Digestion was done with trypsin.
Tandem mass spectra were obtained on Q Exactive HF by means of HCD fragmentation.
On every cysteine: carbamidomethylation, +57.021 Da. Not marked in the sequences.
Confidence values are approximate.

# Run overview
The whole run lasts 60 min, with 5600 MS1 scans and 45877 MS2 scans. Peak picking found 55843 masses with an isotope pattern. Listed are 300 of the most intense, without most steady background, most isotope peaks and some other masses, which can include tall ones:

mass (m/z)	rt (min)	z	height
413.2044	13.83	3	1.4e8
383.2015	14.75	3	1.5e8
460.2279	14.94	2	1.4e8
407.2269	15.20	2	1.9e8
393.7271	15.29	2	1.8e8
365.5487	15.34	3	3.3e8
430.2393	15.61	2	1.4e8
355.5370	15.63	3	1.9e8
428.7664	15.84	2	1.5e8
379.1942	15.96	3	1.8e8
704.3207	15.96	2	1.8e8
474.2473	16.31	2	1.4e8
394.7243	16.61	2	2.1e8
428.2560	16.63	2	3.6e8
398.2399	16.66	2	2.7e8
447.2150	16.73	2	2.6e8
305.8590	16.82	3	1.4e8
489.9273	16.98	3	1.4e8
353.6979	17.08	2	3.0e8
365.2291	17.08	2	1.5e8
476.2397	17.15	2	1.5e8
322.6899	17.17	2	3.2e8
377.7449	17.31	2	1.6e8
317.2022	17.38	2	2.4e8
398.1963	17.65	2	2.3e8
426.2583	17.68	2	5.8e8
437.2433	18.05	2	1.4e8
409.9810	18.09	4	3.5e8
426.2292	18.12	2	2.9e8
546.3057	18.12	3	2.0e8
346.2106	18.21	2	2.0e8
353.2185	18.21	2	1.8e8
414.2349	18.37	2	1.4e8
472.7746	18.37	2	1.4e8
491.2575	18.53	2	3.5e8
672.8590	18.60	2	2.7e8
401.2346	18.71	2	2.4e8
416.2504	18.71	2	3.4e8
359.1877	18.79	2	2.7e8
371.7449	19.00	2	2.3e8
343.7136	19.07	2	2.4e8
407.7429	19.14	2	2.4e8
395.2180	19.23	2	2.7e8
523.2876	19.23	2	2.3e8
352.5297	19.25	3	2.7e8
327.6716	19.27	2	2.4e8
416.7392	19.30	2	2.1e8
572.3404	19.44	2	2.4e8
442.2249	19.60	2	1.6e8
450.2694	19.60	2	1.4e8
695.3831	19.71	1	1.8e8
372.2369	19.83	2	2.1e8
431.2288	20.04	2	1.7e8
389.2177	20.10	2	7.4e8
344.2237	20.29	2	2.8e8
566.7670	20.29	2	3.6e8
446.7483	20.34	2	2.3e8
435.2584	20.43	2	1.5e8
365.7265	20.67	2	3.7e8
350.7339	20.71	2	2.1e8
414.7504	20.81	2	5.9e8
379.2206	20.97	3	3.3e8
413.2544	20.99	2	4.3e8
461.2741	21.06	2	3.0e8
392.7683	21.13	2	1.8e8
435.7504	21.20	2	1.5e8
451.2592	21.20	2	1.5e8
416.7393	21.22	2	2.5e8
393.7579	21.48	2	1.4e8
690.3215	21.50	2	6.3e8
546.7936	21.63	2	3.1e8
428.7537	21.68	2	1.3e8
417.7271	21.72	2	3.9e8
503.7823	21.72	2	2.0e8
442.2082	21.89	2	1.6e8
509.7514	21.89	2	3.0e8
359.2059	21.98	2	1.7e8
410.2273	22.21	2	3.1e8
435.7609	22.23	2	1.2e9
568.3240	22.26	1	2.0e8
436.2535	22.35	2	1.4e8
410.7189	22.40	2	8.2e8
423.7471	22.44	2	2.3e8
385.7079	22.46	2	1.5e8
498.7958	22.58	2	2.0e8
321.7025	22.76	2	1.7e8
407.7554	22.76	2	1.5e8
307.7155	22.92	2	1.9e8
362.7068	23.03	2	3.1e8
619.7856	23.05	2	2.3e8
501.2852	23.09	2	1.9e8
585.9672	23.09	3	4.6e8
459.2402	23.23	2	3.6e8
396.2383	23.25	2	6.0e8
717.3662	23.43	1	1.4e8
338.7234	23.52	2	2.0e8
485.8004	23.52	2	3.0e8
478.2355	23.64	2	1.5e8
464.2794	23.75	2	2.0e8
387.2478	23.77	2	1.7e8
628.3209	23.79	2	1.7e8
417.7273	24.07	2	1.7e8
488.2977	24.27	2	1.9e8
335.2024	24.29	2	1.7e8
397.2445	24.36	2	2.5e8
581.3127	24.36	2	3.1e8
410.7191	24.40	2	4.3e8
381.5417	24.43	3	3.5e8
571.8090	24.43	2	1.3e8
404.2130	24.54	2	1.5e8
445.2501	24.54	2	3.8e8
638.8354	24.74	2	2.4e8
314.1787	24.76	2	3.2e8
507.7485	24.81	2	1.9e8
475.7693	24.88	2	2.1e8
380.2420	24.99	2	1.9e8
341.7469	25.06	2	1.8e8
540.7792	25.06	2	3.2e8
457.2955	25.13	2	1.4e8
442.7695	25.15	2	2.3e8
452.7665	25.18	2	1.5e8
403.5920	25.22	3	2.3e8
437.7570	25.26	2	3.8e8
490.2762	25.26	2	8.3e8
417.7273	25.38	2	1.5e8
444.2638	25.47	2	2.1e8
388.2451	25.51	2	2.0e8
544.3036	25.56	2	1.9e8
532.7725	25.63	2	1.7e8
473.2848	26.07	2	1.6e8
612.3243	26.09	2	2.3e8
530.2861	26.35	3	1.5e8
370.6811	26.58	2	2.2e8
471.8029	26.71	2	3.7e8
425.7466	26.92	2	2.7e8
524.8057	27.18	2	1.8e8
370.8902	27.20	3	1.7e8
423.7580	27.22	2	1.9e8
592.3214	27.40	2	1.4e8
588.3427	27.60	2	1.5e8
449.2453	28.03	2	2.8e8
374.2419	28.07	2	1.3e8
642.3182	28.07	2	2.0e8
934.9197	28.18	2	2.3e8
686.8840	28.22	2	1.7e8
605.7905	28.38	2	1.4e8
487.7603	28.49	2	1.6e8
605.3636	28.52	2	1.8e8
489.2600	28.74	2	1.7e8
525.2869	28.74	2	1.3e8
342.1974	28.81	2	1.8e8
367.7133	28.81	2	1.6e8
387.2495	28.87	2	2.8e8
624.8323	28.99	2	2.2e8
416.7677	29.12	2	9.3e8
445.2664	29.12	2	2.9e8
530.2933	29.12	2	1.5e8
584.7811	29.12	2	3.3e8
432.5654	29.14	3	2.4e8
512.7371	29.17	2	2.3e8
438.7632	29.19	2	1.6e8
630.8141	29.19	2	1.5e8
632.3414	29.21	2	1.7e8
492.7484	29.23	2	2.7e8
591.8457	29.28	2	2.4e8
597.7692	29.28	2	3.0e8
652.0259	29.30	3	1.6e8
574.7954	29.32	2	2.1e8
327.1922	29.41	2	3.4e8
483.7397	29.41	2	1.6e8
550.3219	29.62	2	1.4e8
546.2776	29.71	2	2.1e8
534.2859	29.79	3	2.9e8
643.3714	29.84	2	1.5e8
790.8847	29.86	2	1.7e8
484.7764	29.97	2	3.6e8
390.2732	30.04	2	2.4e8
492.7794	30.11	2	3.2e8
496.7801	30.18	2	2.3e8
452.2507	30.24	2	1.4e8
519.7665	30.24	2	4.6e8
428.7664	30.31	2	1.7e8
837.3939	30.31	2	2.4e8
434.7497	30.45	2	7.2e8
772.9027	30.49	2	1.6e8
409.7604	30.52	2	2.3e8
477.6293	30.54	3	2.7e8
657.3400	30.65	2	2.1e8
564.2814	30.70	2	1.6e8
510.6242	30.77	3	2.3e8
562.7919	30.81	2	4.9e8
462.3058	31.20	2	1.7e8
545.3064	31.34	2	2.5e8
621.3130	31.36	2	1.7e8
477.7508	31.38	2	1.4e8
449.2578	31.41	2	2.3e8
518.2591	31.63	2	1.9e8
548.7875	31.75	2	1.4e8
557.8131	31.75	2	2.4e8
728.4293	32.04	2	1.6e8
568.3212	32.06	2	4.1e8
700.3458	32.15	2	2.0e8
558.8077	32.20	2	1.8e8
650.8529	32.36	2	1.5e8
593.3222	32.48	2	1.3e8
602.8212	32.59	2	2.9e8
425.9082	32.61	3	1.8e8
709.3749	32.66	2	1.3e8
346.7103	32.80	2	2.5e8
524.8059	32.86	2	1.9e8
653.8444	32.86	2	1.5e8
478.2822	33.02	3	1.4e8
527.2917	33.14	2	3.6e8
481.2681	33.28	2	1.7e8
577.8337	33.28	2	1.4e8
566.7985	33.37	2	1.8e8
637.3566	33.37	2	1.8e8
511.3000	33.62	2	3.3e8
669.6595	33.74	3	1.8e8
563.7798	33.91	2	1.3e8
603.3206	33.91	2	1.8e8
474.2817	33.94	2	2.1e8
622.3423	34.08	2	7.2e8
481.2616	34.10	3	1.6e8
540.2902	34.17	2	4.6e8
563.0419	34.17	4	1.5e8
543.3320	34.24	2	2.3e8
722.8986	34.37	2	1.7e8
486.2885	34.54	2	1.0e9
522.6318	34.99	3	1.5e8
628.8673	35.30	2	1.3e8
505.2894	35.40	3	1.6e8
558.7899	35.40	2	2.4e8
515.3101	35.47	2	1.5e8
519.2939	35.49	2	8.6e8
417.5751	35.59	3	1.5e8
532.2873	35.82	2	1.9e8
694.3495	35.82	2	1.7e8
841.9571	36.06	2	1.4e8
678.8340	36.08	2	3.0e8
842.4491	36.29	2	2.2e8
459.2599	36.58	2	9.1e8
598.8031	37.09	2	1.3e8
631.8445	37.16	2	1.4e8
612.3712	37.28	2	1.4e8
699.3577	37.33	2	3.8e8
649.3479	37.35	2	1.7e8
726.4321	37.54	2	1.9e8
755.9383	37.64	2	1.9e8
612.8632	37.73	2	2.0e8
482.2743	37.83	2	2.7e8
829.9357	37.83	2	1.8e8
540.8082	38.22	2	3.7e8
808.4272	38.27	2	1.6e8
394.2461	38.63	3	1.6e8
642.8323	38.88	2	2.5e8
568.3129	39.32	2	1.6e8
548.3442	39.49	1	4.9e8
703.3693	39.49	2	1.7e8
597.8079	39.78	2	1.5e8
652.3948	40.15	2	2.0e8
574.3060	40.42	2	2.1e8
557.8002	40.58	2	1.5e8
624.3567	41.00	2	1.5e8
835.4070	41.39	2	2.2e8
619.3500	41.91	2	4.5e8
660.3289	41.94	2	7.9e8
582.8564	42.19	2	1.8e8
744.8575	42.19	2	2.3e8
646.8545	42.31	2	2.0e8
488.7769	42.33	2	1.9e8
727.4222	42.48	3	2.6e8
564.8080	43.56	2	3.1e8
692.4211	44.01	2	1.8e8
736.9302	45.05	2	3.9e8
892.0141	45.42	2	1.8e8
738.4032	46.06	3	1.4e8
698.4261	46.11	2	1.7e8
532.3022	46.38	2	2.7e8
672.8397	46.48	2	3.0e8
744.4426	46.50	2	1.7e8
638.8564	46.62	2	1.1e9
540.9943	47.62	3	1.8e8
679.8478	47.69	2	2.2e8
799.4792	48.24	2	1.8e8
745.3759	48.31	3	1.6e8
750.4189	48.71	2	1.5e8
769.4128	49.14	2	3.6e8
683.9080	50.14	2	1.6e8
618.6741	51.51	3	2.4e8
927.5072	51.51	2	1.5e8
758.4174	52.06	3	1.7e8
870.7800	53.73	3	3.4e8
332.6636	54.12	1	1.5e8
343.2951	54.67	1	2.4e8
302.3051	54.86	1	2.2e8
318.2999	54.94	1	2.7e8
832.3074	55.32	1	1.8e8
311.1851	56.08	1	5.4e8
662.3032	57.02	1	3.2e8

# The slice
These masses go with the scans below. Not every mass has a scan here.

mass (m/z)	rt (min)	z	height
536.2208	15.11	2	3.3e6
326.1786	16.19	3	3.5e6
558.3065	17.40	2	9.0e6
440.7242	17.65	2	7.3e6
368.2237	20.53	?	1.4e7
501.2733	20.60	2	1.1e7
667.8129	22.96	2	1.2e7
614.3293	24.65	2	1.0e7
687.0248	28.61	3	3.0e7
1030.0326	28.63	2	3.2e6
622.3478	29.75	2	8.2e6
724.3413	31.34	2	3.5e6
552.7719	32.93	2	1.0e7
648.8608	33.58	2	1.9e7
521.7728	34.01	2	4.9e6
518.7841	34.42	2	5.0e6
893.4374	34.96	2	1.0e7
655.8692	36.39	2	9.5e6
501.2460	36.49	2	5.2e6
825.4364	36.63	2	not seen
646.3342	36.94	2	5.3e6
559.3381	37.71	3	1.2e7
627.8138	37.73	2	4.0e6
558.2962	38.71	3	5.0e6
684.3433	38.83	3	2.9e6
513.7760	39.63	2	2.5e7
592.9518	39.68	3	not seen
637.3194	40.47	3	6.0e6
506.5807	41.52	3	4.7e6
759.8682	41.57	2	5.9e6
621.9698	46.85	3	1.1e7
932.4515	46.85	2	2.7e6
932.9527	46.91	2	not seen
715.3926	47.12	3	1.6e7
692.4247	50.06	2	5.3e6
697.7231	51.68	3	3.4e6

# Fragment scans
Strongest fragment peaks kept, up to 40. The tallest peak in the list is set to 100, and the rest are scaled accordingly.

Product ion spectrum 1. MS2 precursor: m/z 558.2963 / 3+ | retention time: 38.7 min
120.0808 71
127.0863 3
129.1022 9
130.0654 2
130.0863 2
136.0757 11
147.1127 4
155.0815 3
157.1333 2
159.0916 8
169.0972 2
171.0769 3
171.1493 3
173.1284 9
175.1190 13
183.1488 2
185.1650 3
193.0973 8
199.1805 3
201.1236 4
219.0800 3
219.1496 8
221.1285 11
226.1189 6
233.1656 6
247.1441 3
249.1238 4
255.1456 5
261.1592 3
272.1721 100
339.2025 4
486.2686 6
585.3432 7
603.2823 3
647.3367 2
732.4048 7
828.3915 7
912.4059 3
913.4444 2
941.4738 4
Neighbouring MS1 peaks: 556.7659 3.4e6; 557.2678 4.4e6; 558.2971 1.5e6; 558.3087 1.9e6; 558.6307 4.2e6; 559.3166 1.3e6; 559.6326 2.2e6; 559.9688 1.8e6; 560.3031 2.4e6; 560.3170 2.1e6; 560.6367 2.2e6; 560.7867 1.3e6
Putative peptide: DMDKLPGALFVVDPR - 99%
Annotated peaks: 175.12 y1+; 272.17 y2+; 486.27 y4+; 585.34 y5+; 732.40 y6+; 603.28 b5+; 828.39 b8+; 941.47 b9+; 255.15 y2-NH3+; 219.08 a2+; 127.09 internal-PG-CO; 155.08 internal-PG; 219.15 internal-FV-CO; 226.12 internal-PGA; 233.17 internal-LF-CO; 247.14 internal-FV; 261.16 internal-LF; 339.20 internal-LPGA; 120.08 F immonium

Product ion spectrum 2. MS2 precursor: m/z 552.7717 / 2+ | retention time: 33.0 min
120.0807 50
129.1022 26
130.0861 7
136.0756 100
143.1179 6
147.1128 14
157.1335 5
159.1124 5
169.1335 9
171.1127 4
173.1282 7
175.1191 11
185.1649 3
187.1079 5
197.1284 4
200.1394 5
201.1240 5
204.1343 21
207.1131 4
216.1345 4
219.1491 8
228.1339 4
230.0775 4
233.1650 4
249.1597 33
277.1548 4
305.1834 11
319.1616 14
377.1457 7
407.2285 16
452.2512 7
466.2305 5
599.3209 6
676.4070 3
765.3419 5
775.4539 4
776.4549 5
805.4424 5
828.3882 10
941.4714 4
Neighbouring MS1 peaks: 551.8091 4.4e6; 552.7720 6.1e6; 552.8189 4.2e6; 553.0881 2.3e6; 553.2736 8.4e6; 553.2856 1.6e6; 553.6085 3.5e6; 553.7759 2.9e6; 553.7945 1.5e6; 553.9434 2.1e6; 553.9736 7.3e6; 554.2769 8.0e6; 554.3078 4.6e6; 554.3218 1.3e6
Putative peptide: YLNDFFTGK - 99%
Annotated peaks: 147.11 y1+; 204.13 y2+; 305.18 y3+; 452.25 y4+; 599.32 y5+; 828.39 y7+; 941.47 y8+; 277.15 b2+; 129.10 y1-H2O+; 130.09 y1-NH3+; 187.11 y2-NH3+; 249.16 a2+; 200.14 internal-LN-CO; 228.13 internal-LN; 230.08 internal-ND; 377.15 internal-NDF; 120.08 F immonium; 136.08 Y immonium

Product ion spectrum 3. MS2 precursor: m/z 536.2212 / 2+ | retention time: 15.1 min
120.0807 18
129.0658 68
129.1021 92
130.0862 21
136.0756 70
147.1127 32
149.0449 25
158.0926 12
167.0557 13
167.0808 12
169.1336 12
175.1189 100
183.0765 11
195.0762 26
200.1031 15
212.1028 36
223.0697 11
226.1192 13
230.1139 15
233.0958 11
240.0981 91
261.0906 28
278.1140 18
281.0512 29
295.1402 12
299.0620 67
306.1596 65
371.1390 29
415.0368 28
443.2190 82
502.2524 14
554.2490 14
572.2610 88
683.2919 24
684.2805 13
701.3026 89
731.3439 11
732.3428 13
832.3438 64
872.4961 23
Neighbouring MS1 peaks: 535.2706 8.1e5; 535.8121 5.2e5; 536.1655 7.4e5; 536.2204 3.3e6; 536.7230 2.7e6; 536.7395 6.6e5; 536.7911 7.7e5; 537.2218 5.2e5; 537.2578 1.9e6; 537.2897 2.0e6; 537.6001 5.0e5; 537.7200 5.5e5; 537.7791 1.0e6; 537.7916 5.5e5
Putative peptide: [-17.0265]-QQMEEHMR - 99%
Annotated peaks: 175.12 y1+; 306.16 y2+; 443.22 y3+; 572.26 y4+; 701.30 y5+; 832.34 y6+; 240.10 b2+; 371.14 b3+; 158.09 y1-NH3+; 554.25 y4-H2O+; 683.29 y5-H2O+; 684.28 y5-NH3+; 223.07 b2-NH3+; 212.10 a2+; 233.10 internal-ME-CO; 261.09 internal-ME

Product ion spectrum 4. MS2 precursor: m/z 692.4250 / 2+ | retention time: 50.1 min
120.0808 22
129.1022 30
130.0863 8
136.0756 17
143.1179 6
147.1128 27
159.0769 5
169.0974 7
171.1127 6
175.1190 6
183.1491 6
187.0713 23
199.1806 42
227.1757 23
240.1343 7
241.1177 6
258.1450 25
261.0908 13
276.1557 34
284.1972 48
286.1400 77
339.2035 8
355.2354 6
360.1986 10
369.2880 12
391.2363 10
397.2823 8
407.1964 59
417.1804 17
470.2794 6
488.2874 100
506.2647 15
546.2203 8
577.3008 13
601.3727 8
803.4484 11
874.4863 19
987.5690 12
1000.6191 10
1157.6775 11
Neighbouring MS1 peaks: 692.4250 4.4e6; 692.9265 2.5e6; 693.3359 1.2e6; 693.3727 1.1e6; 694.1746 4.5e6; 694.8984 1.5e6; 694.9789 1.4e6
Putative peptide: ILGLLAAMLPPFK - 99%
Annotated peaks: 147.11 y1+; 391.24 y3+; 488.29 y4+; 601.37 y5+; 803.45 y7+; 874.49 y8+; 987.57 y9+; 1157.68 y11+; 227.18 b2+; 284.20 b3+; 397.28 b4+; 129.10 y1-H2O+; 130.09 y1-NH3+; 470.28 y4-H2O+; 199.18 a2+; 369.29 a4+; 143.12 internal-LG-CO; 171.11 internal-LG; 355.24 internal-GLLA; 120.08 F immonium

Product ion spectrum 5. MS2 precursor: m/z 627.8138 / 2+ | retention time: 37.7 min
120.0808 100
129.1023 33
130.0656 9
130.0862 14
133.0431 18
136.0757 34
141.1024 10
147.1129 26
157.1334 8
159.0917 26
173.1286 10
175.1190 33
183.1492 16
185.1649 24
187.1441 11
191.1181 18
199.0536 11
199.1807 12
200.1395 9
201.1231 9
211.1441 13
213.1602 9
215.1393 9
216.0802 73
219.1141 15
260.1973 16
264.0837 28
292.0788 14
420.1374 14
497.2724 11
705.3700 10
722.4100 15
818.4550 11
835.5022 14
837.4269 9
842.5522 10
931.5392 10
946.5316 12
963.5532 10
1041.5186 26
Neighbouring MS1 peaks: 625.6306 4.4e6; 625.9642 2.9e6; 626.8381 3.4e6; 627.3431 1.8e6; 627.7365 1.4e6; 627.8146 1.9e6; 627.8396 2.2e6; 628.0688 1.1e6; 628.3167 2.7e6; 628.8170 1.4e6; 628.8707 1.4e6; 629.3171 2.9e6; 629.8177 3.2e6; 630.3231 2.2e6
Putative peptide: CMQLTDFVLK - 99%
Annotated peaks: 147.11 y1+; 260.20 y2+; 722.41 y6+; 963.55 y8+; 292.08 b2+; 420.14 b3+; 129.10 y1-H2O+; 130.09 y1-NH3+; 946.53 y8-NH3+; 133.04 a1+; 264.08 a2+; 120.08 F immonium

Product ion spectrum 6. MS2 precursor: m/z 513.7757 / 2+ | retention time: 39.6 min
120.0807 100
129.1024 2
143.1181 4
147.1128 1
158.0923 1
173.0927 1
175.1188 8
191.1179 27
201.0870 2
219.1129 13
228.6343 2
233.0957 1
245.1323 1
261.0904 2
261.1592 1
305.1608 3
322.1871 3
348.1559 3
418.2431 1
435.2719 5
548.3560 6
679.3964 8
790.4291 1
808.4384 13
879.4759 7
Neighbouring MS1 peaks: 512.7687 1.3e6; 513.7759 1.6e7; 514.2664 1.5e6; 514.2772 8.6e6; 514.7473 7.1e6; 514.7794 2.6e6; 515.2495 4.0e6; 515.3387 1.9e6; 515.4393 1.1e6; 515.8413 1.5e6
Putative peptide: FAEMLLFR - 99%
Annotated peaks: 175.12 y1+; 322.19 y2+; 435.27 y3+; 548.36 y4+; 679.40 y5+; 808.44 y6+; 879.48 y7+; 219.11 b2+; 348.16 b3+; 158.09 y1-NH3+; 305.16 y2-NH3+; 418.24 y3-NH3+; 790.43 y6-H2O+; 191.12 a2+; 173.09 internal-AE-CO; 201.09 internal-AE; 233.10 internal-EM-CO; 245.13 internal-ML; 261.09 internal-EM; 261.16 internal-LF; 120.08 F immonium

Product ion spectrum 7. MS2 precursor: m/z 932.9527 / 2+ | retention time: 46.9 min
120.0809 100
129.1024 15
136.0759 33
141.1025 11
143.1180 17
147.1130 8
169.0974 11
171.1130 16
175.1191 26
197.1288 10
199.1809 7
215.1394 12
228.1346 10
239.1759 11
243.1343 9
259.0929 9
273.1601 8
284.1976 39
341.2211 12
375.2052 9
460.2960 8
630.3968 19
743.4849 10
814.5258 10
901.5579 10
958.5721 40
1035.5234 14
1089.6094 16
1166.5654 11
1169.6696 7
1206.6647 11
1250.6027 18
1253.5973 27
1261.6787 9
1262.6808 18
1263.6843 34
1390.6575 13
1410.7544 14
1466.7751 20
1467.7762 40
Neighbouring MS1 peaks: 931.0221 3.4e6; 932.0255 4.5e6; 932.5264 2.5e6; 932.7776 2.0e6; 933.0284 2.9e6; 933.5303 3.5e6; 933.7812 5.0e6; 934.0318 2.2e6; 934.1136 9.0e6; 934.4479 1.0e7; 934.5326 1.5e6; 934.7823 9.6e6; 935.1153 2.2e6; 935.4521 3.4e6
Putative peptide: not identified

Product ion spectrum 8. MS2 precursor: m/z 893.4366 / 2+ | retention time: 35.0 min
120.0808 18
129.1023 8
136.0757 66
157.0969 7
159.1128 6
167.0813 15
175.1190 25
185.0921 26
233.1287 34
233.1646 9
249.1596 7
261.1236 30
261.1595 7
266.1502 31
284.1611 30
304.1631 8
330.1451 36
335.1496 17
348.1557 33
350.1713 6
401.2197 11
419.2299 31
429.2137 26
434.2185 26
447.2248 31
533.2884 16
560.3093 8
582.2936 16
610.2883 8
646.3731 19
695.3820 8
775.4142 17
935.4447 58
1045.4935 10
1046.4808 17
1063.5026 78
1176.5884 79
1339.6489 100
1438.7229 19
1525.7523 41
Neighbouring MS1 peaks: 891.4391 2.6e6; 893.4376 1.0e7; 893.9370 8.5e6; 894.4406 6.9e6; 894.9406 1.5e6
Putative peptide: YPSVYLQCELVVCR - 99%
Annotated peaks: 175.12 y1+; 335.15 y2+; 434.22 y3+; 533.29 y4+; 646.37 y5+; 775.41 y6+; 935.44 y7+; 1063.50 y8+; 1176.59 y9+; 1339.65 y10+; 1438.72 y11+; 1525.75 y12+; 261.12 b2+; 348.16 b3+; 447.22 b4+; 610.29 b5+; 1045.49 y8-H2O+; 1046.48 y8-NH3+; 330.15 b3-H2O+; 429.21 b4-H2O+; 233.13 a2+; 419.23 a4+; 582.29 a5+; 157.10 internal-PS-CO; 167.08 internal-PS-H2O; 185.09 internal-PS; 266.15 internal-PSV-H2O; 284.16 internal-PSV; 350.17 internal-SVY; 560.31 internal-PSVYL; 136.08 Y immonium

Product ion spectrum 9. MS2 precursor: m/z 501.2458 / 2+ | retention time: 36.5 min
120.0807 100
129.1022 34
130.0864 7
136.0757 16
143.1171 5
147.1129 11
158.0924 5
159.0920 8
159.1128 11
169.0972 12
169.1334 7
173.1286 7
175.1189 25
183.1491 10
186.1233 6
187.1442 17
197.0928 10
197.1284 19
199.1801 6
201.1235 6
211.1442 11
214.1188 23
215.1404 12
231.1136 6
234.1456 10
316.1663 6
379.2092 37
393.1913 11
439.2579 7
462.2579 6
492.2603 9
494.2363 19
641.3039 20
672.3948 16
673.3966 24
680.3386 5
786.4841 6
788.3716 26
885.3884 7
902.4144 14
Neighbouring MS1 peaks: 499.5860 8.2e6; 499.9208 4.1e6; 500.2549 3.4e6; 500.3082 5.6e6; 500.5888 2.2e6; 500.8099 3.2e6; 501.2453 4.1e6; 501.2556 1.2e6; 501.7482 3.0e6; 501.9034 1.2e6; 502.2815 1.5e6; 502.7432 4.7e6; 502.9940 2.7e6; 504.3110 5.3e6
Putative peptide: VNFFDGFR - 99%
Annotated peaks: 175.12 y1+; 379.21 y3+; 494.24 y4+; 641.30 y5+; 788.37 y6+; 902.41 y7+; 214.12 b2+; 158.09 y1-NH3+; 885.39 y7-NH3+; 197.09 b2-NH3+; 186.12 a2+; 120.08 F immonium

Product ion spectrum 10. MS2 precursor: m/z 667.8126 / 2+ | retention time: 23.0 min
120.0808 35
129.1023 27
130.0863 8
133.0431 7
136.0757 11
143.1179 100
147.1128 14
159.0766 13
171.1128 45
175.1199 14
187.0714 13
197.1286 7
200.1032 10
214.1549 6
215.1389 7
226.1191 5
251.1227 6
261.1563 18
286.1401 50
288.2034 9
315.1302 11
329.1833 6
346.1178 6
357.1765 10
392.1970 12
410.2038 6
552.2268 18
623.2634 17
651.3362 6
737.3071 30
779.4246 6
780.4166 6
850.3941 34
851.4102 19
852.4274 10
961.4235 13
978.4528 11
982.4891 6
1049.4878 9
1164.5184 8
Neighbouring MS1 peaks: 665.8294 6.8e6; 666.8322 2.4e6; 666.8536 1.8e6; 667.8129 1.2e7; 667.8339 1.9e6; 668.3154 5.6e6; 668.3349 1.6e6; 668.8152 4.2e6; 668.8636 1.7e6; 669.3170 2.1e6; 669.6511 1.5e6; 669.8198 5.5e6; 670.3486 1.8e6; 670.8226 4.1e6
Putative peptide: GLDAQLNACMNK - 99%
Annotated peaks: 147.11 y1+; 261.16 y2+; 392.20 y3+; 552.23 y4+; 623.26 y5+; 737.31 y6+; 850.39 y7+; 978.45 y8+; 1049.49 y9+; 1164.52 y10+; 171.11 b2+; 286.14 b3+; 357.18 b4+; 129.10 y1-H2O+; 130.09 y1-NH3+; 961.42 y8-NH3+; 143.12 a2+; 329.18 a4+; 159.08 internal-DA-CO; 187.07 internal-DA; 200.10 internal-AQ; 315.13 internal-DAQ; 346.12 internal-NAC; 133.04 C(cam) immonium

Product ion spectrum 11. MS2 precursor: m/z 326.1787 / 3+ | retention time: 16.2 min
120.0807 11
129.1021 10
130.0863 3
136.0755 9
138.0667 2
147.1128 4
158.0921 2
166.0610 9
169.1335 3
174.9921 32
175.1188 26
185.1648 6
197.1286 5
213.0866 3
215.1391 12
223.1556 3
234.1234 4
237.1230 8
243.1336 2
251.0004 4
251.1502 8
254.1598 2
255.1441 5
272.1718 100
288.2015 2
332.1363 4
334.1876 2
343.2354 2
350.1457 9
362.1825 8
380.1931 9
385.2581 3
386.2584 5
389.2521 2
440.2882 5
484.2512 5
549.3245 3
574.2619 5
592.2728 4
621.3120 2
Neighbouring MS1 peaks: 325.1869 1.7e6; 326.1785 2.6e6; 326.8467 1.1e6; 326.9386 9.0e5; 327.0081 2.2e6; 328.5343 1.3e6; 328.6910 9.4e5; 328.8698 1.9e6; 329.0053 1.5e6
Putative peptide: LEIHPDPR - 90%
Annotated peaks: 175.12 y1+; 272.17 y2+; 484.25 y4+; 621.31 y5+; 243.13 b2+; 158.09 y1-NH3+; 254.16 y2-H2O+; 255.14 y2-NH3+; 215.14 a2+; 213.09 internal-PD; 223.16 internal-IH-CO; 251.15 internal-IH; 350.15 internal-HPD; 362.18 internal-EIH-H2O; 380.19 internal-EIH

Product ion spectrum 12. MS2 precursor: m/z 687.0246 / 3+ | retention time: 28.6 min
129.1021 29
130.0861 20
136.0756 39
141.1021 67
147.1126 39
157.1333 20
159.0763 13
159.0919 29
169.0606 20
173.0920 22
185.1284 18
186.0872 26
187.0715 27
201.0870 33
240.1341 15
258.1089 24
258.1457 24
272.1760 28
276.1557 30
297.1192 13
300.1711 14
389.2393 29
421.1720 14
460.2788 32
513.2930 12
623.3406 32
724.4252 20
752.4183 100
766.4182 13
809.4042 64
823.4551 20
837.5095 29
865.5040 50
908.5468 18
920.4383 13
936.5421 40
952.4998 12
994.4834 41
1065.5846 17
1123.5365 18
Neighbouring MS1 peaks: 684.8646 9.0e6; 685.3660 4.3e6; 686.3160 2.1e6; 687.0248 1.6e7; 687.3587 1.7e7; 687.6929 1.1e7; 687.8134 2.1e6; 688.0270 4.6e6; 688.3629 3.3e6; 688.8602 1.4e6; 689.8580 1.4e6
Putative peptide: IWGRPAAIAEGQGEYALEK - 99%
Annotated peaks: 147.11 y1+; 276.16 y2+; 389.24 y3+; 460.28 y4+; 623.34 y5+; 809.40 y7+; 994.48 y9+; 1123.54 y10+; 300.17 b2+; 513.29 b4+; 752.42 b7+; 865.50 b8+; 936.54 b9+; 1065.58 b10+; 129.10 y1-H2O+; 130.09 y1-NH3+; 258.15 y2-H2O+; 920.44 y8-NH3+; 272.18 a2+; 724.43 a7+; 837.51 a8+; 908.55 a9+; 157.13 internal-AI-CO; 159.08 internal-EG-CO; 169.06 internal-EG-H2O; 173.09 internal-AE-CO; 185.13 internal-AI; 186.09 internal-GQ; 187.07 internal-EG; 201.09 internal-AE; 240.13 internal-PAA; 258.11 internal-AEG; 421.17 internal-GEYA; 136.08 Y immonium; 159.09 W immonium

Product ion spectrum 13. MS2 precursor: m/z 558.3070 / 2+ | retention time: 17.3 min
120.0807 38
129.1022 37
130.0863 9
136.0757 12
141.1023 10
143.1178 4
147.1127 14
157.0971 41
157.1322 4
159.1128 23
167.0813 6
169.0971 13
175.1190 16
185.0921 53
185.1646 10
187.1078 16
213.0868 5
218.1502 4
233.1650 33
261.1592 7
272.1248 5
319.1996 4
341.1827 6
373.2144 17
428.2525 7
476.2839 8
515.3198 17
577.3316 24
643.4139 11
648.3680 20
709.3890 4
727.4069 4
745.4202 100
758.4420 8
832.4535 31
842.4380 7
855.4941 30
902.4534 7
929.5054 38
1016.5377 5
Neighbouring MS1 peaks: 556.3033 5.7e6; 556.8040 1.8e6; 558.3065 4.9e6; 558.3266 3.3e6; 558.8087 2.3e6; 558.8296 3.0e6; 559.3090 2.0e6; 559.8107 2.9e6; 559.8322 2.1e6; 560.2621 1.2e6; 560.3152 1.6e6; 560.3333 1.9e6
Putative peptide: VSPSPATTLSR - 99%
Annotated peaks: 175.12 y1+; 476.28 y4+; 577.33 y5+; 648.37 y6+; 745.42 y7+; 373.21 y7++; 832.45 y8+; 929.51 y9+; 1016.54 y10+; 187.11 b2+; 727.41 y7-H2O+; 169.10 b2-H2O+; 159.11 a2+; 157.10 internal-SP-CO; 167.08 internal-SP-H2O; 185.09 internal-SP; 272.12 internal-SPS

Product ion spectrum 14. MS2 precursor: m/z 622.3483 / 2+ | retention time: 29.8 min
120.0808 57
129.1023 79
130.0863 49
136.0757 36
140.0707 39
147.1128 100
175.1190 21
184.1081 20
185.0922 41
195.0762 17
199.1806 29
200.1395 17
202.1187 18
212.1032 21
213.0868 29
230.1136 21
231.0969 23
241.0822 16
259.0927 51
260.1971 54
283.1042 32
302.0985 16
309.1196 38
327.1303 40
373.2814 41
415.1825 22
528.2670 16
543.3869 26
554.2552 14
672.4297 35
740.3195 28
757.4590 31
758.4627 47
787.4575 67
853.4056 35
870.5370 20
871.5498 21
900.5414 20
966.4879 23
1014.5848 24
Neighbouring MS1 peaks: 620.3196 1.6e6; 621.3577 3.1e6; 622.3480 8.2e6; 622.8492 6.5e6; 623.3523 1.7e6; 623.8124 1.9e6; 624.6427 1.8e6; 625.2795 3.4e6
Putative peptide: QTNLDEGILLK - 99%
Annotated peaks: 147.11 y1+; 260.20 y2+; 373.28 y3+; 543.39 y5+; 672.43 y6+; 787.46 y7+; 900.54 y8+; 1014.58 y9+; 230.11 b2+; 129.10 y1-H2O+; 130.09 y1-NH3+; 212.10 b2-H2O+; 213.09 b2-NH3+; 327.13 b3-NH3+; 554.26 b5-H2O+; 740.32 b7-H2O+; 853.41 b8-H2O+; 966.49 b9-H2O+; 202.12 a2+; 302.10 internal-DEG; 415.18 internal-LDEG

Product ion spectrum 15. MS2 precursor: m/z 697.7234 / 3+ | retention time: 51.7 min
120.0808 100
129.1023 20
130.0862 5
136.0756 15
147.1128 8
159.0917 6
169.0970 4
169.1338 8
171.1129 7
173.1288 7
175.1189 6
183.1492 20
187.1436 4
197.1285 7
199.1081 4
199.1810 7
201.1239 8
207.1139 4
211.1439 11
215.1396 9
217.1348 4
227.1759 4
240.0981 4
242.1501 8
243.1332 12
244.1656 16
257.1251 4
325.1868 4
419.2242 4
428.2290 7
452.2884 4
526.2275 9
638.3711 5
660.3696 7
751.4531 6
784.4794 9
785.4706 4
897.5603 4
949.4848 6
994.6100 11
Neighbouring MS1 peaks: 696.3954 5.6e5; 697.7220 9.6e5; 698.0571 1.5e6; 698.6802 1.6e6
Putative peptide: VKDCVLSFFPILQWLPK isolated at M+1 - 90%
Annotated peaks: 147.11 y1+; 244.17 y2+; 784.48 y6+; 897.56 y7+; 994.61 y8+; 949.48 b8+; 129.10 y1-H2O+; 130.09 y1-NH3+; 785.47 y13-H2O++; 211.14 b2-NH3+; 325.19 b3-H2O+; 173.13 internal-LS-CO; 199.18 internal-IL-CO; 201.12 internal-LS; 227.18 internal-IL; 242.15 internal-LQ; 428.23 internal-LQW; 452.29 internal-PILQ; 638.37 internal-PILQW; 751.45 internal-PILQWL; 120.08 F immonium; 159.09 W immonium

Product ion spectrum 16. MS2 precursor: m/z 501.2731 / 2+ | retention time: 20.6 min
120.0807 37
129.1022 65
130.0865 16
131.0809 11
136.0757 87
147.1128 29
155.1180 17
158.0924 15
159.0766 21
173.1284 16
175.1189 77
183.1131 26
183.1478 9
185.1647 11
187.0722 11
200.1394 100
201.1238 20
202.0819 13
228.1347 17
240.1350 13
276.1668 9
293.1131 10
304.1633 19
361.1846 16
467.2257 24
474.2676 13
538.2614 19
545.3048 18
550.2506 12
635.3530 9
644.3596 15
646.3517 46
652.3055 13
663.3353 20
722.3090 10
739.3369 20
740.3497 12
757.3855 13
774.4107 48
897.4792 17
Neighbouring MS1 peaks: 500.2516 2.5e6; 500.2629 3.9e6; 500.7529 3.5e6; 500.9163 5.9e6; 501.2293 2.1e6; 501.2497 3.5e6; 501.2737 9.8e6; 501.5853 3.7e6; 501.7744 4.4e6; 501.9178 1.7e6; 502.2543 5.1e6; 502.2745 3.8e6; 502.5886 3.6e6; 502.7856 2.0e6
Putative peptide: NLQTALGER - 99%
Annotated peaks: 175.12 y1+; 304.16 y2+; 361.18 y3+; 474.27 y4+; 545.30 y5+; 646.35 y6+; 774.41 y7+; 228.13 b2+; 158.09 y1-NH3+; 757.39 y7-NH3+; 200.14 a2+
Probably co-isolated: KYEELVSNAYER (3+, m/z 500.92): 467.23 y3+; 538.26 y4+; 550.25 b4+; 652.31 y5+; 663.34 b5+; 739.34 y6+

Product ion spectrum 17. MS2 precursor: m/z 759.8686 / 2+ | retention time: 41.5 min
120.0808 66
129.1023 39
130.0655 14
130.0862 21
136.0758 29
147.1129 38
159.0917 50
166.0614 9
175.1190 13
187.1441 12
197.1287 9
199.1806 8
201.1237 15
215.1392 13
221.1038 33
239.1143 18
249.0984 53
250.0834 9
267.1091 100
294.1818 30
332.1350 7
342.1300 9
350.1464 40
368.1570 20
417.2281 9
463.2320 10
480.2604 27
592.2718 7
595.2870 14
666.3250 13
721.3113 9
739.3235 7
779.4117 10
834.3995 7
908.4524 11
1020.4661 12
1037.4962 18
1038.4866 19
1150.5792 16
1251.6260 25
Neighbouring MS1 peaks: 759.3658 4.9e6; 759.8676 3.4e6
Putative peptide: EHTLEELADWFK isolated at M+1 - 99%
Annotated peaks: 147.11 y1+; 294.18 y2+; 480.26 y3+; 595.29 y4+; 666.33 y5+; 779.41 y6+; 908.45 y7+; 1037.50 y8+; 1150.58 y9+; 1251.63 y10+; 267.11 b2+; 368.16 b3+; 739.32 b6+; 129.10 y1-H2O+; 130.09 y1-NH3+; 249.10 b2-H2O+; 350.15 b3-H2O+; 463.23 b4-H2O+; 592.27 b5-H2O+; 721.31 b6-H2O+; 834.40 b7-H2O+; 1020.47 b9-H2O+; 239.11 a2+; 187.14 internal-TL-CO; 197.13 internal-TL-H2O; 215.14 internal-TL; 120.08 F immonium; 159.09 W immonium

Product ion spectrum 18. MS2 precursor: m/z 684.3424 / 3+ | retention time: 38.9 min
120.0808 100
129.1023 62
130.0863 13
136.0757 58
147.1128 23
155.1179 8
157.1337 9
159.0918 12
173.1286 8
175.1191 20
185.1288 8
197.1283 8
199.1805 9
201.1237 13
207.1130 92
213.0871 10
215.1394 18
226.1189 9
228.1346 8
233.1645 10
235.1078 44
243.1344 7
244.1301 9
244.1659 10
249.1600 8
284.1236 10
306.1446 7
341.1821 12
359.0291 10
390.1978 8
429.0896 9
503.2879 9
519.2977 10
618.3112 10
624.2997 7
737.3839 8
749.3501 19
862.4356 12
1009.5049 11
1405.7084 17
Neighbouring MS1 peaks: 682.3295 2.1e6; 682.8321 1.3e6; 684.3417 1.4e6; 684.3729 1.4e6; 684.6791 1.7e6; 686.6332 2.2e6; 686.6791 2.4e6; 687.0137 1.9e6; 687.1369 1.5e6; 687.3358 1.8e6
Putative peptide: SFAPDKPGEIFLMDLNEK - 99%
Annotated peaks: 147.11 y1+; 390.20 y3+; 503.29 y4+; 618.31 y5+; 749.35 y6+; 862.44 y7+; 1009.50 y8+; 1405.71 y12+; 235.11 b2+; 306.14 b3+; 129.10 y1-H2O+; 130.09 y1-NH3+; 207.11 a2+; 213.09 internal-PD; 215.14 internal-EI-CO; 228.13 internal-LN; 243.13 internal-EI; 244.13 internal-DK; 284.12 internal-APD; 341.18 internal-PDK; 624.30 internal-PDKPGE; 120.08 F immonium

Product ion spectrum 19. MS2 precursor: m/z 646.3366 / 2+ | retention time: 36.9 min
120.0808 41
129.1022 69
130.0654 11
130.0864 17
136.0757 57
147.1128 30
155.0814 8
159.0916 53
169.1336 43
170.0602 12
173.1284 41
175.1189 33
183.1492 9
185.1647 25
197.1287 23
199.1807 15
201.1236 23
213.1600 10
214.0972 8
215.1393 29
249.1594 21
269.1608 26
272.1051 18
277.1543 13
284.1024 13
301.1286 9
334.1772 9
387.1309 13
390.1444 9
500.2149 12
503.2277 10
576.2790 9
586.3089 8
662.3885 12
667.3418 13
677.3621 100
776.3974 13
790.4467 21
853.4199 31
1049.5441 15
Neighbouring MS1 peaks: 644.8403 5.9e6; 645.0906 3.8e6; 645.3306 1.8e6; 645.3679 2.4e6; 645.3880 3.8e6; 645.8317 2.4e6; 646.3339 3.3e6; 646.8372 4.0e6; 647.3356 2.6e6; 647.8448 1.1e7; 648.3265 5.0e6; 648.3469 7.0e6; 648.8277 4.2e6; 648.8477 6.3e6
Putative peptide: EIPVWYESLR - 90%
Annotated peaks: 175.12 y1+; 667.34 y5+; 334.18 y5++; 853.42 y6+; 1049.54 y8+; 215.14 a2+; 136.08 Y immonium; 159.09 W immonium

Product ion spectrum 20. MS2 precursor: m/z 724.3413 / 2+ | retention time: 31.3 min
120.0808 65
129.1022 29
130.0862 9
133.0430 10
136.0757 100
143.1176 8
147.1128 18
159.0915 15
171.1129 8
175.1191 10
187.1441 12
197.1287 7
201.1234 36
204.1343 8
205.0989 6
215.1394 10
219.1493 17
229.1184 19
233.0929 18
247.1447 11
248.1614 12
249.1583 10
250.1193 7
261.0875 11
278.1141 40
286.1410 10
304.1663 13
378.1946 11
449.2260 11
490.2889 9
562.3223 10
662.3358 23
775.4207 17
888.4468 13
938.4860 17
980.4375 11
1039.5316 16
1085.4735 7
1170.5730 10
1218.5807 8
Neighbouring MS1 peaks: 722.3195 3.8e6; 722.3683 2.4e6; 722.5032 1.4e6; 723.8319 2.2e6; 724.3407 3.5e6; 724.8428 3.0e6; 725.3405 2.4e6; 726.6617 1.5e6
Putative peptide: YNMTYIGDLETK - 99%
Annotated peaks: 147.11 y1+; 248.16 y2+; 490.29 y4+; 662.34 y6+; 775.42 y7+; 938.49 y8+; 1039.53 y9+; 1170.57 y10+; 278.11 b2+; 129.10 y1-H2O+; 130.09 y1-NH3+; 261.09 b2-NH3+; 250.12 a2+; 143.12 internal-IG-CO; 171.11 internal-IG; 201.12 internal-DL-CO; 229.12 internal-DL; 286.14 internal-IGD; 136.08 Y immonium

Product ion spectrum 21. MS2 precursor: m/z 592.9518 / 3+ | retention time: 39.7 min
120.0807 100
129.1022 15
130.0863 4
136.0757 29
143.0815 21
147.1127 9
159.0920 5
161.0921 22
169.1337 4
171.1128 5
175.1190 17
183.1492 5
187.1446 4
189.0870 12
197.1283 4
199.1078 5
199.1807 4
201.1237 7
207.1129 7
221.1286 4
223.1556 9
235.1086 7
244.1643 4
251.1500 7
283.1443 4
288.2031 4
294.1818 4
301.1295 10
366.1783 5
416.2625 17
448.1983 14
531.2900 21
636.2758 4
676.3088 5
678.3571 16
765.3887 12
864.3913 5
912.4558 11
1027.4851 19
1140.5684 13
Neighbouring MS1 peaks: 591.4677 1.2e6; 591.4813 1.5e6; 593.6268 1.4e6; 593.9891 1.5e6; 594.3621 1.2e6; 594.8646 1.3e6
Putative peptide: STFYHIDFSFDQLR isolated at M+1 - 99%
Annotated peaks: 175.12 y1+; 288.20 y2+; 416.26 y3+; 531.29 y4+; 678.36 y5+; 765.39 y6+; 912.46 y7+; 1027.49 y8+; 1140.57 y9+; 189.09 b2+; 636.28 b5+; 864.39 b7+; 366.18 b6-H2O++; 161.09 a2+; 207.11 internal-FS-CO; 223.16 internal-HI-CO; 235.11 internal-FS; 251.15 internal-HI; 301.13 internal-YH; 448.20 internal-FYH; 120.08 F immonium; 136.08 Y immonium

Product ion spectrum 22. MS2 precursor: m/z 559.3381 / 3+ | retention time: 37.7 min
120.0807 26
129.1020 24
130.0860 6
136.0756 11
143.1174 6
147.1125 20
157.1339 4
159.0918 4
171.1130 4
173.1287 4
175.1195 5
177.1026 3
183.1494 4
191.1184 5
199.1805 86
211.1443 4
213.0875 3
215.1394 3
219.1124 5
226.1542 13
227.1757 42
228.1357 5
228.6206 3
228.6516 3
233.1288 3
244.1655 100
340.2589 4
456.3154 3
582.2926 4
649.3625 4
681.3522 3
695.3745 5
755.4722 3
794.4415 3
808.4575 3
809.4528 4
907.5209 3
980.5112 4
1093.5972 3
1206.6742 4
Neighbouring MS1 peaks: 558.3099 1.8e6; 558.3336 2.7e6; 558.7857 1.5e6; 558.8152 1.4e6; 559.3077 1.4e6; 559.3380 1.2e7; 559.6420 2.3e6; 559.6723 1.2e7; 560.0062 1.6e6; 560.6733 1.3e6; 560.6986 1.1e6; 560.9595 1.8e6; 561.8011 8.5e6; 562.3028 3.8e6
Putative peptide: LLLLTTEHLVLADPK - 85%; else other - 15%
Annotated peaks: 147.11 y1+; 244.17 y2+; 755.47 y7+; 227.18 b2+; 340.26 b3+; 129.10 y1-H2O+; 130.09 y1-NH3+; 226.15 y2-H2O+; 199.18 a2+; 213.09 internal-DP; 215.14 internal-LT

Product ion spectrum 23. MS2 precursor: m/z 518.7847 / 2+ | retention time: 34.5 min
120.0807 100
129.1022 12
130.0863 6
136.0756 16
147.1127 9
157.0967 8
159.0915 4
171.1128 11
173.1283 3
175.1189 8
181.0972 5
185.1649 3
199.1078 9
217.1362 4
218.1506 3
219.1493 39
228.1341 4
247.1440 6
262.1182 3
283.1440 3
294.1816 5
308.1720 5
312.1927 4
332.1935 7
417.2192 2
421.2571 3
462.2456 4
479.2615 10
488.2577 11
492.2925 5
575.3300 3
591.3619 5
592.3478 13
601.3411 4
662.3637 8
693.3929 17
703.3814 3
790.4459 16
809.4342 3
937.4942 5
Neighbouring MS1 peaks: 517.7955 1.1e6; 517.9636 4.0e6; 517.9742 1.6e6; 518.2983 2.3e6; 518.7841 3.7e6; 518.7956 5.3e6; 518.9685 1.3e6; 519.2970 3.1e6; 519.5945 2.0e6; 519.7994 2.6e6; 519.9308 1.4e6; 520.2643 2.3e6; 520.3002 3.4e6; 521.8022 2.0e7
Putative peptide: VGAFSLVMGR - 99%
Annotated peaks: 175.12 y1+; 462.25 y4+; 662.36 y6+; 809.43 y7+; 937.49 y9+; 157.10 b2+; 228.13 b3+; 129.10 a2+; 120.08 F immonium
Probably co-isolated: VFPTLFNAK (2+, m/z 518.80): 147.11 y1+; 218.15 y2+; 247.14 b2+; 332.19 y3+; 479.26 y4+; 592.35 y5+; 693.39 y6+; 790.45 y7+

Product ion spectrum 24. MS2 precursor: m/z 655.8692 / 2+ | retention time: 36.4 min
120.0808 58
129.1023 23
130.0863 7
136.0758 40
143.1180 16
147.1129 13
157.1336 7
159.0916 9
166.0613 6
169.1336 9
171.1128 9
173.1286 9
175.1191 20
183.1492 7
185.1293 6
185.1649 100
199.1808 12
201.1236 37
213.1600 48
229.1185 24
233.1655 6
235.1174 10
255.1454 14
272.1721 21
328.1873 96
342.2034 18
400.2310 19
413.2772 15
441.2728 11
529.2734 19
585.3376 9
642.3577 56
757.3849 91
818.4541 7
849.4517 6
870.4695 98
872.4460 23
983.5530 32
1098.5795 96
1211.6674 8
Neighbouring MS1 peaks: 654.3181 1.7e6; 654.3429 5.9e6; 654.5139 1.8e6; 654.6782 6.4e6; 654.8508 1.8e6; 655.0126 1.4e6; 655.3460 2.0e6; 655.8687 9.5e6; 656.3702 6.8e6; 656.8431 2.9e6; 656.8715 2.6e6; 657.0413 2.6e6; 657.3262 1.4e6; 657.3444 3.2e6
Putative peptide: unknown

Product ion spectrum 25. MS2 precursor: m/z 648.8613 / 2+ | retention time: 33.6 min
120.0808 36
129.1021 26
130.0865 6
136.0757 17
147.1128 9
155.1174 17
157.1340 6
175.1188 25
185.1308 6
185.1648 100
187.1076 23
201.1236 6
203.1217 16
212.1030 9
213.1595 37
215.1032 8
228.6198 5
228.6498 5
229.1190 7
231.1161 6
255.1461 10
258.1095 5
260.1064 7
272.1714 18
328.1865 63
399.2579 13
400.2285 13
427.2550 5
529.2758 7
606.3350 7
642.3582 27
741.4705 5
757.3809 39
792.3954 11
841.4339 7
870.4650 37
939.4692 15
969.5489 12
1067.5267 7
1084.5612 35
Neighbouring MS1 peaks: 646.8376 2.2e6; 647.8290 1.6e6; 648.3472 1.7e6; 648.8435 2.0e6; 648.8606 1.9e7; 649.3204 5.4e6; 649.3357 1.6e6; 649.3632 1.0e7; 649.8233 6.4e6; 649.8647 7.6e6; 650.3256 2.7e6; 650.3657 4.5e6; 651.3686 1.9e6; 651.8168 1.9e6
Putative peptide: VLDVIDLEQPR - 99%
Annotated peaks: 175.12 y1+; 272.17 y2+; 400.23 y3+; 529.28 y4+; 642.36 y5+; 757.38 y6+; 870.47 y7+; 1084.56 y9+; 213.16 b2+; 328.19 b3+; 427.26 b4+; 255.15 y2-NH3+; 1067.53 y9-NH3+; 185.16 a2+; 399.26 a4+; 187.11 internal-DV-CO; 201.12 internal-LD-CO; 215.10 internal-DV; 229.12 internal-LD; 258.11 internal-EQ

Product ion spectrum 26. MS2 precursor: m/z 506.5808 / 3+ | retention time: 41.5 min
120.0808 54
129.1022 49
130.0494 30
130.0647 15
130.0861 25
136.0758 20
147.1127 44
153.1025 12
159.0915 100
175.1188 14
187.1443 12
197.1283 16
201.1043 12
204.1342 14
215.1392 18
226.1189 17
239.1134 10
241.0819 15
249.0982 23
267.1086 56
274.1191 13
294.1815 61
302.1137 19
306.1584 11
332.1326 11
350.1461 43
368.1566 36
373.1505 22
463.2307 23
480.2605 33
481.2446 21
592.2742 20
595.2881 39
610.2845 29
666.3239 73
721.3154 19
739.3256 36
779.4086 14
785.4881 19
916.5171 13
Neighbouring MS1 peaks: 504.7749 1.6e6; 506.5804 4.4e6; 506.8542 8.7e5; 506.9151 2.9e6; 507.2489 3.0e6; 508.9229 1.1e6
Putative peptide: EHTLEELADWFK - 99%
Annotated peaks: 147.11 y1+; 294.18 y2+; 480.26 y3+; 595.29 y4+; 666.32 y5+; 779.41 y6+; 267.11 b2+; 368.16 b3+; 481.24 b4+; 610.28 b5+; 739.33 b6+; 129.10 y1-H2O+; 130.09 y1-NH3+; 249.10 b2-H2O+; 350.15 b3-H2O+; 463.23 b4-H2O+; 592.27 b5-H2O+; 721.32 b6-H2O+; 239.11 a2+; 187.14 internal-TL-CO; 197.13 internal-TL-H2O; 215.14 internal-TL; 274.12 internal-DW-CO; 302.11 internal-DW; 373.15 internal-ADW; 120.08 F immonium; 159.09 W immonium

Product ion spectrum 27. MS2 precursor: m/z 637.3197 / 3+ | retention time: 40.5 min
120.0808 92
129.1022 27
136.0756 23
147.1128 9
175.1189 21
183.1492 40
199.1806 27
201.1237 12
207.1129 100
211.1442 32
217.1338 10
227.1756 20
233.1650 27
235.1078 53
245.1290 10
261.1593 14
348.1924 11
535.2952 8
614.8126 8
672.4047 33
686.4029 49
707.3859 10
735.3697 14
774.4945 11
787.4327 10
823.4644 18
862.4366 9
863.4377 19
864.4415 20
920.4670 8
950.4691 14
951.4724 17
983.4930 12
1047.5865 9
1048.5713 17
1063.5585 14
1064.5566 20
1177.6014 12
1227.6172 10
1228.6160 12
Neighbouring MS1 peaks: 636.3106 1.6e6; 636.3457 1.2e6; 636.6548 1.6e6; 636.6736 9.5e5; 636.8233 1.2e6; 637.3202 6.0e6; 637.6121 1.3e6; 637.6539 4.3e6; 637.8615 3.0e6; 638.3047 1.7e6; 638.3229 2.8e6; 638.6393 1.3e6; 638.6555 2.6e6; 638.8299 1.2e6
Putative peptide: SFLFTSPFCHPAIVMR - 90%
Annotated peaks: 175.12 y1+; 686.40 y6+; 823.46 y7+; 983.49 y8+; 1227.62 y10+; 235.11 b2+; 348.19 b3+; 207.11 a2+; 217.13 internal-PF-CO; 233.17 internal-FL-CO; 245.13 internal-PF; 261.16 internal-FL; 120.08 F immonium; 1228.62 y10+ iso1

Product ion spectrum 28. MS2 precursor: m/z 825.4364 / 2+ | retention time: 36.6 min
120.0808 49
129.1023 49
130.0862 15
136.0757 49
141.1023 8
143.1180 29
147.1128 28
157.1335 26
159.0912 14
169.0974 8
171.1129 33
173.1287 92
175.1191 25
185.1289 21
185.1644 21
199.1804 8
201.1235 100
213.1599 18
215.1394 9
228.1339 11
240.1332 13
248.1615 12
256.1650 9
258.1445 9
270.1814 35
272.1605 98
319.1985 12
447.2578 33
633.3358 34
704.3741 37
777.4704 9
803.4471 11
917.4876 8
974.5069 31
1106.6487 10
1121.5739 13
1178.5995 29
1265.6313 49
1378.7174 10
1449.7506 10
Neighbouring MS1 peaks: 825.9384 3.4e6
Putative peptide: TVAISGFGNVAWGAATK - 99%
Annotated peaks: 147.11 y1+; 248.16 y2+; 319.20 y3+; 447.26 y5+; 633.34 y6+; 704.37 y7+; 803.45 y8+; 917.49 y9+; 974.51 y10+; 1121.57 y11+; 1178.60 y12+; 1265.63 y13+; 1378.72 y14+; 1449.75 y15+; 201.12 b2+; 272.16 b3+; 129.10 y1-H2O+; 130.09 y1-NH3+; 173.13 a2+; 143.12 internal-VA-CO; 157.13 internal-AI-CO; 171.11 internal-VA; 185.13 internal-AI; 240.13 internal-ISG-H2O; 258.14 internal-ISG; 120.08 F immonium; 159.09 W immonium

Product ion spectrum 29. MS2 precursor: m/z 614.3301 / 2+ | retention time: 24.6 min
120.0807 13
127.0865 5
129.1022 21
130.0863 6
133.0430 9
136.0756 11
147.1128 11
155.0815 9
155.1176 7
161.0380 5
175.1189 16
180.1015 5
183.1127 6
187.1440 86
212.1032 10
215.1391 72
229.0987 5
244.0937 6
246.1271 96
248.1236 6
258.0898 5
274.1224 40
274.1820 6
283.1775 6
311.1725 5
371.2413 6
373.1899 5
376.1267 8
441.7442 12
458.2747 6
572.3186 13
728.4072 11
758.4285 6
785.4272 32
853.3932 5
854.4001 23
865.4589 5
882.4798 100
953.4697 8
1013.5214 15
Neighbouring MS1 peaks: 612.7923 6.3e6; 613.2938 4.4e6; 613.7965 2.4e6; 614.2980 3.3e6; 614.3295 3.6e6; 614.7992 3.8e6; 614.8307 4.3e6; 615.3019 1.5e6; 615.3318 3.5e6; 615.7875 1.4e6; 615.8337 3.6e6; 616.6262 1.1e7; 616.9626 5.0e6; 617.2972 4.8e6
Putative peptide: TLMPGGVNSPVR - 99%
Annotated peaks: 175.12 y1+; 371.24 y3+; 458.27 y4+; 572.32 y5+; 728.41 y7+; 785.43 y8+; 882.48 y9+; 441.74 y9++; 1013.52 y10+; 215.14 b2+; 865.46 y9-NH3+; 187.14 a2+; 127.09 internal-PG-CO; 155.08 internal-PG; 212.10 internal-PGG; 229.10 internal-MP; 311.17 internal-PGGV

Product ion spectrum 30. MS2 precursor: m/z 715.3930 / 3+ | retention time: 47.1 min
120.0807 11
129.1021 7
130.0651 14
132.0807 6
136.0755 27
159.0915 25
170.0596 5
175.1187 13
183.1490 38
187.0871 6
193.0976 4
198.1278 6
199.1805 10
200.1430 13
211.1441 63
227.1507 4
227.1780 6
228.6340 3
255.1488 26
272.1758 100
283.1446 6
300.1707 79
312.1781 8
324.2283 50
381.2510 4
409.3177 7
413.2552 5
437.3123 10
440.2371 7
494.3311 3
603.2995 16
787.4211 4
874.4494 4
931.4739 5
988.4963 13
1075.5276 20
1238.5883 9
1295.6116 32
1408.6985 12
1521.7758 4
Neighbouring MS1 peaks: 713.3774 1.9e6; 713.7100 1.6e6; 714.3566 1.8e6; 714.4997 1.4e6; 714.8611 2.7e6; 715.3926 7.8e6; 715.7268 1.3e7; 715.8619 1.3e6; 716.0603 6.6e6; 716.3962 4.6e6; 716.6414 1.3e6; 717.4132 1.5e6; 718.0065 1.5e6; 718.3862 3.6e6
Putative peptide: WLIPLLIGYSGGSAIYQHR - 99%
Annotated peaks: 175.12 y1+; 312.18 y2+; 440.24 y3+; 603.30 y4+; 787.42 y6+; 874.45 y7+; 931.47 y8+; 988.50 y9+; 1075.53 y10+; 1238.59 y11+; 1295.61 y12+; 1408.70 y13+; 1521.78 y14+; 300.17 b2+; 413.26 b3+; 272.18 a2+; 183.15 internal-IP-CO; 211.14 internal-IP; 324.23 internal-LIP; 437.31 internal-LIPL; 494.33 internal-PLLIG; 136.08 Y immonium; 159.09 W immonium

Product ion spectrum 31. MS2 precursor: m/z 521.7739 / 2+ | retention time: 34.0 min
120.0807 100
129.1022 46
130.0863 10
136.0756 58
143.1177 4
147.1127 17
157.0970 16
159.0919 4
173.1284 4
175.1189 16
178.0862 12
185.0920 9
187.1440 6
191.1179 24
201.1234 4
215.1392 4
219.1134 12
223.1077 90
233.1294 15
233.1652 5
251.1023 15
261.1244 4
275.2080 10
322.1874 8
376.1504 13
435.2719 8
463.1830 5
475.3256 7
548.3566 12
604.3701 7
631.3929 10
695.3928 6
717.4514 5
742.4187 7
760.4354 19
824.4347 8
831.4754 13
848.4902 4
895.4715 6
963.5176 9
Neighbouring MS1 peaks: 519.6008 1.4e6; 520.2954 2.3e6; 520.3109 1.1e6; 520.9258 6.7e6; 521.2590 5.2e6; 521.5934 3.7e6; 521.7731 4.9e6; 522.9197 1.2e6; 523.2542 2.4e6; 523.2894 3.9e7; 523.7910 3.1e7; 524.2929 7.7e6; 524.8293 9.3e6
Compared with scan 6, the neutral mass is about 16.00 Da heavier. The peaks in common include scan 6's b2+, y1+, y2+, y3+ and y4+. Moved by the same mass: that scan's y5+ to 695.39, y6+ to 824.43, y7+ to 895.47.
Putative peptide: FAEM[+15.9949]LLFR - 99%
Annotated peaks: 175.12 y1+; 322.19 y2+; 435.27 y3+; 548.36 y4+; 695.39 y5+; 824.43 y6+; 895.47 y7+; 219.11 b2+; 631.39 y5-CH4SO+; 760.44 y6-CH4SO+; 831.48 y7-CH4SO+; 191.12 a2+; 120.08 F immonium
Probably co-isolated: SYSPYDMLESIKK (3+, m/z 520.93): 147.11 y1+; 251.10 b2+; 275.21 y2+; 475.33 y4+; 604.37 y5+; 717.45 y6+; 848.49 y7+; 963.52 y8+

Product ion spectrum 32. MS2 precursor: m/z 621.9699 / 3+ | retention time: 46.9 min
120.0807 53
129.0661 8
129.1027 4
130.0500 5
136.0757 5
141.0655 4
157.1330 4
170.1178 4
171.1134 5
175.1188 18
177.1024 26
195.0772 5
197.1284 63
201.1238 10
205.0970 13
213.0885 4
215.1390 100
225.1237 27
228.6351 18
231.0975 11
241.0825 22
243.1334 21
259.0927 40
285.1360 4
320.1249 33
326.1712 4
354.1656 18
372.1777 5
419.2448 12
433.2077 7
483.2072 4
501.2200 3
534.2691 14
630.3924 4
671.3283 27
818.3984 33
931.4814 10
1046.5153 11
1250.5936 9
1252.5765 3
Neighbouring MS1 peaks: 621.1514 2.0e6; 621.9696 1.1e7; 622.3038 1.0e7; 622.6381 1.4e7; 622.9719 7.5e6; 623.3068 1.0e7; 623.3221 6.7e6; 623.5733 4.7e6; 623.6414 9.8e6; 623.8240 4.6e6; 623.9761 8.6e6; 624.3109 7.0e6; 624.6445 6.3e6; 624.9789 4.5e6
Putative peptide: ELEEIGFDIFHDMIR - 99%
Annotated peaks: 175.12 y1+; 419.24 y3+; 534.27 y4+; 931.48 y7+; 1250.59 y10+; 243.13 b2+; 372.18 b3+; 501.22 b4+; 671.33 b6+; 818.40 b7+; 1046.52 b9+; 225.12 b2-H2O+; 354.17 b3-H2O+; 483.21 b4-H2O+; 215.14 a2+; 171.11 internal-IG; 177.10 internal-GF-CO; 205.10 internal-GF; 231.10 internal-EE-CO; 241.08 internal-EE-H2O; 259.09 internal-EE; 285.14 internal-FH; 320.12 internal-GFD; 433.21 internal-IGFD; 120.08 F immonium

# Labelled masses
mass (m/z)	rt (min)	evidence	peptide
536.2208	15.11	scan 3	[-17.0265]-QQMEEHMR
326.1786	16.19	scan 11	LEIHPDPR
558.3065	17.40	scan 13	VSPSPATTLSR
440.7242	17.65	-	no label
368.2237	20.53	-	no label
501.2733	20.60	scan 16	NLQTALGER
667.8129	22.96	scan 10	GLDAQLNACMNK
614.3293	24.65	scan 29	TLMPGGVNSPVR
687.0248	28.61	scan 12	IWGRPAAIAEGQGEYALEK
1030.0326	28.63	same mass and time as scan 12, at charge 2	IWGRPAAIAEGQGEYALEK
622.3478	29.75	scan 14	QTNLDEGILLK
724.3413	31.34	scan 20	YNMTYIGDLETK
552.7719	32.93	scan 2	YLNDFFTGK
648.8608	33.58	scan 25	VLDVIDLEQPR
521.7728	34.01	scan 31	FAEM[+15.9949]LLFR
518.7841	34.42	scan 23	VGAFSLVMGR
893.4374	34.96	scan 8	YPSVYLQCELVVCR
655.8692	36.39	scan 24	no label
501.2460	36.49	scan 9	VNFFDGFR
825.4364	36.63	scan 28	TVAISGFGNVAWGAATK
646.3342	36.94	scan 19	EIPVWYESLR
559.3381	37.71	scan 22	LLLLTTEHLVLADPK
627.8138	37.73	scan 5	CMQLTDFVLK
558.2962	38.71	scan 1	DMDKLPGALFVVDPR
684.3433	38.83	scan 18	SFAPDKPGEIFLMDLNEK
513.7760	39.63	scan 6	FAEMLLFR
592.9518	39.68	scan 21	STFYHIDFSFDQLR isolated at M+1
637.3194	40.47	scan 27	SFLFTSPFCHPAIVMR
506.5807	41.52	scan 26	EHTLEELADWFK
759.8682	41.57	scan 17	EHTLEELADWFK isolated at M+1
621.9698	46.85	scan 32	ELEEIGFDIFHDMIR
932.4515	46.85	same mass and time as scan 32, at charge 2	ELEEIGFDIFHDMIR
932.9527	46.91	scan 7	no label
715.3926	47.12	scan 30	WLIPLLIGYSGGSAIYQHR
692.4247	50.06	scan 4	ILGLLAAMLPPFK
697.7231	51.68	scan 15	VKDCVLSFFPILQWLPK isolated at M+1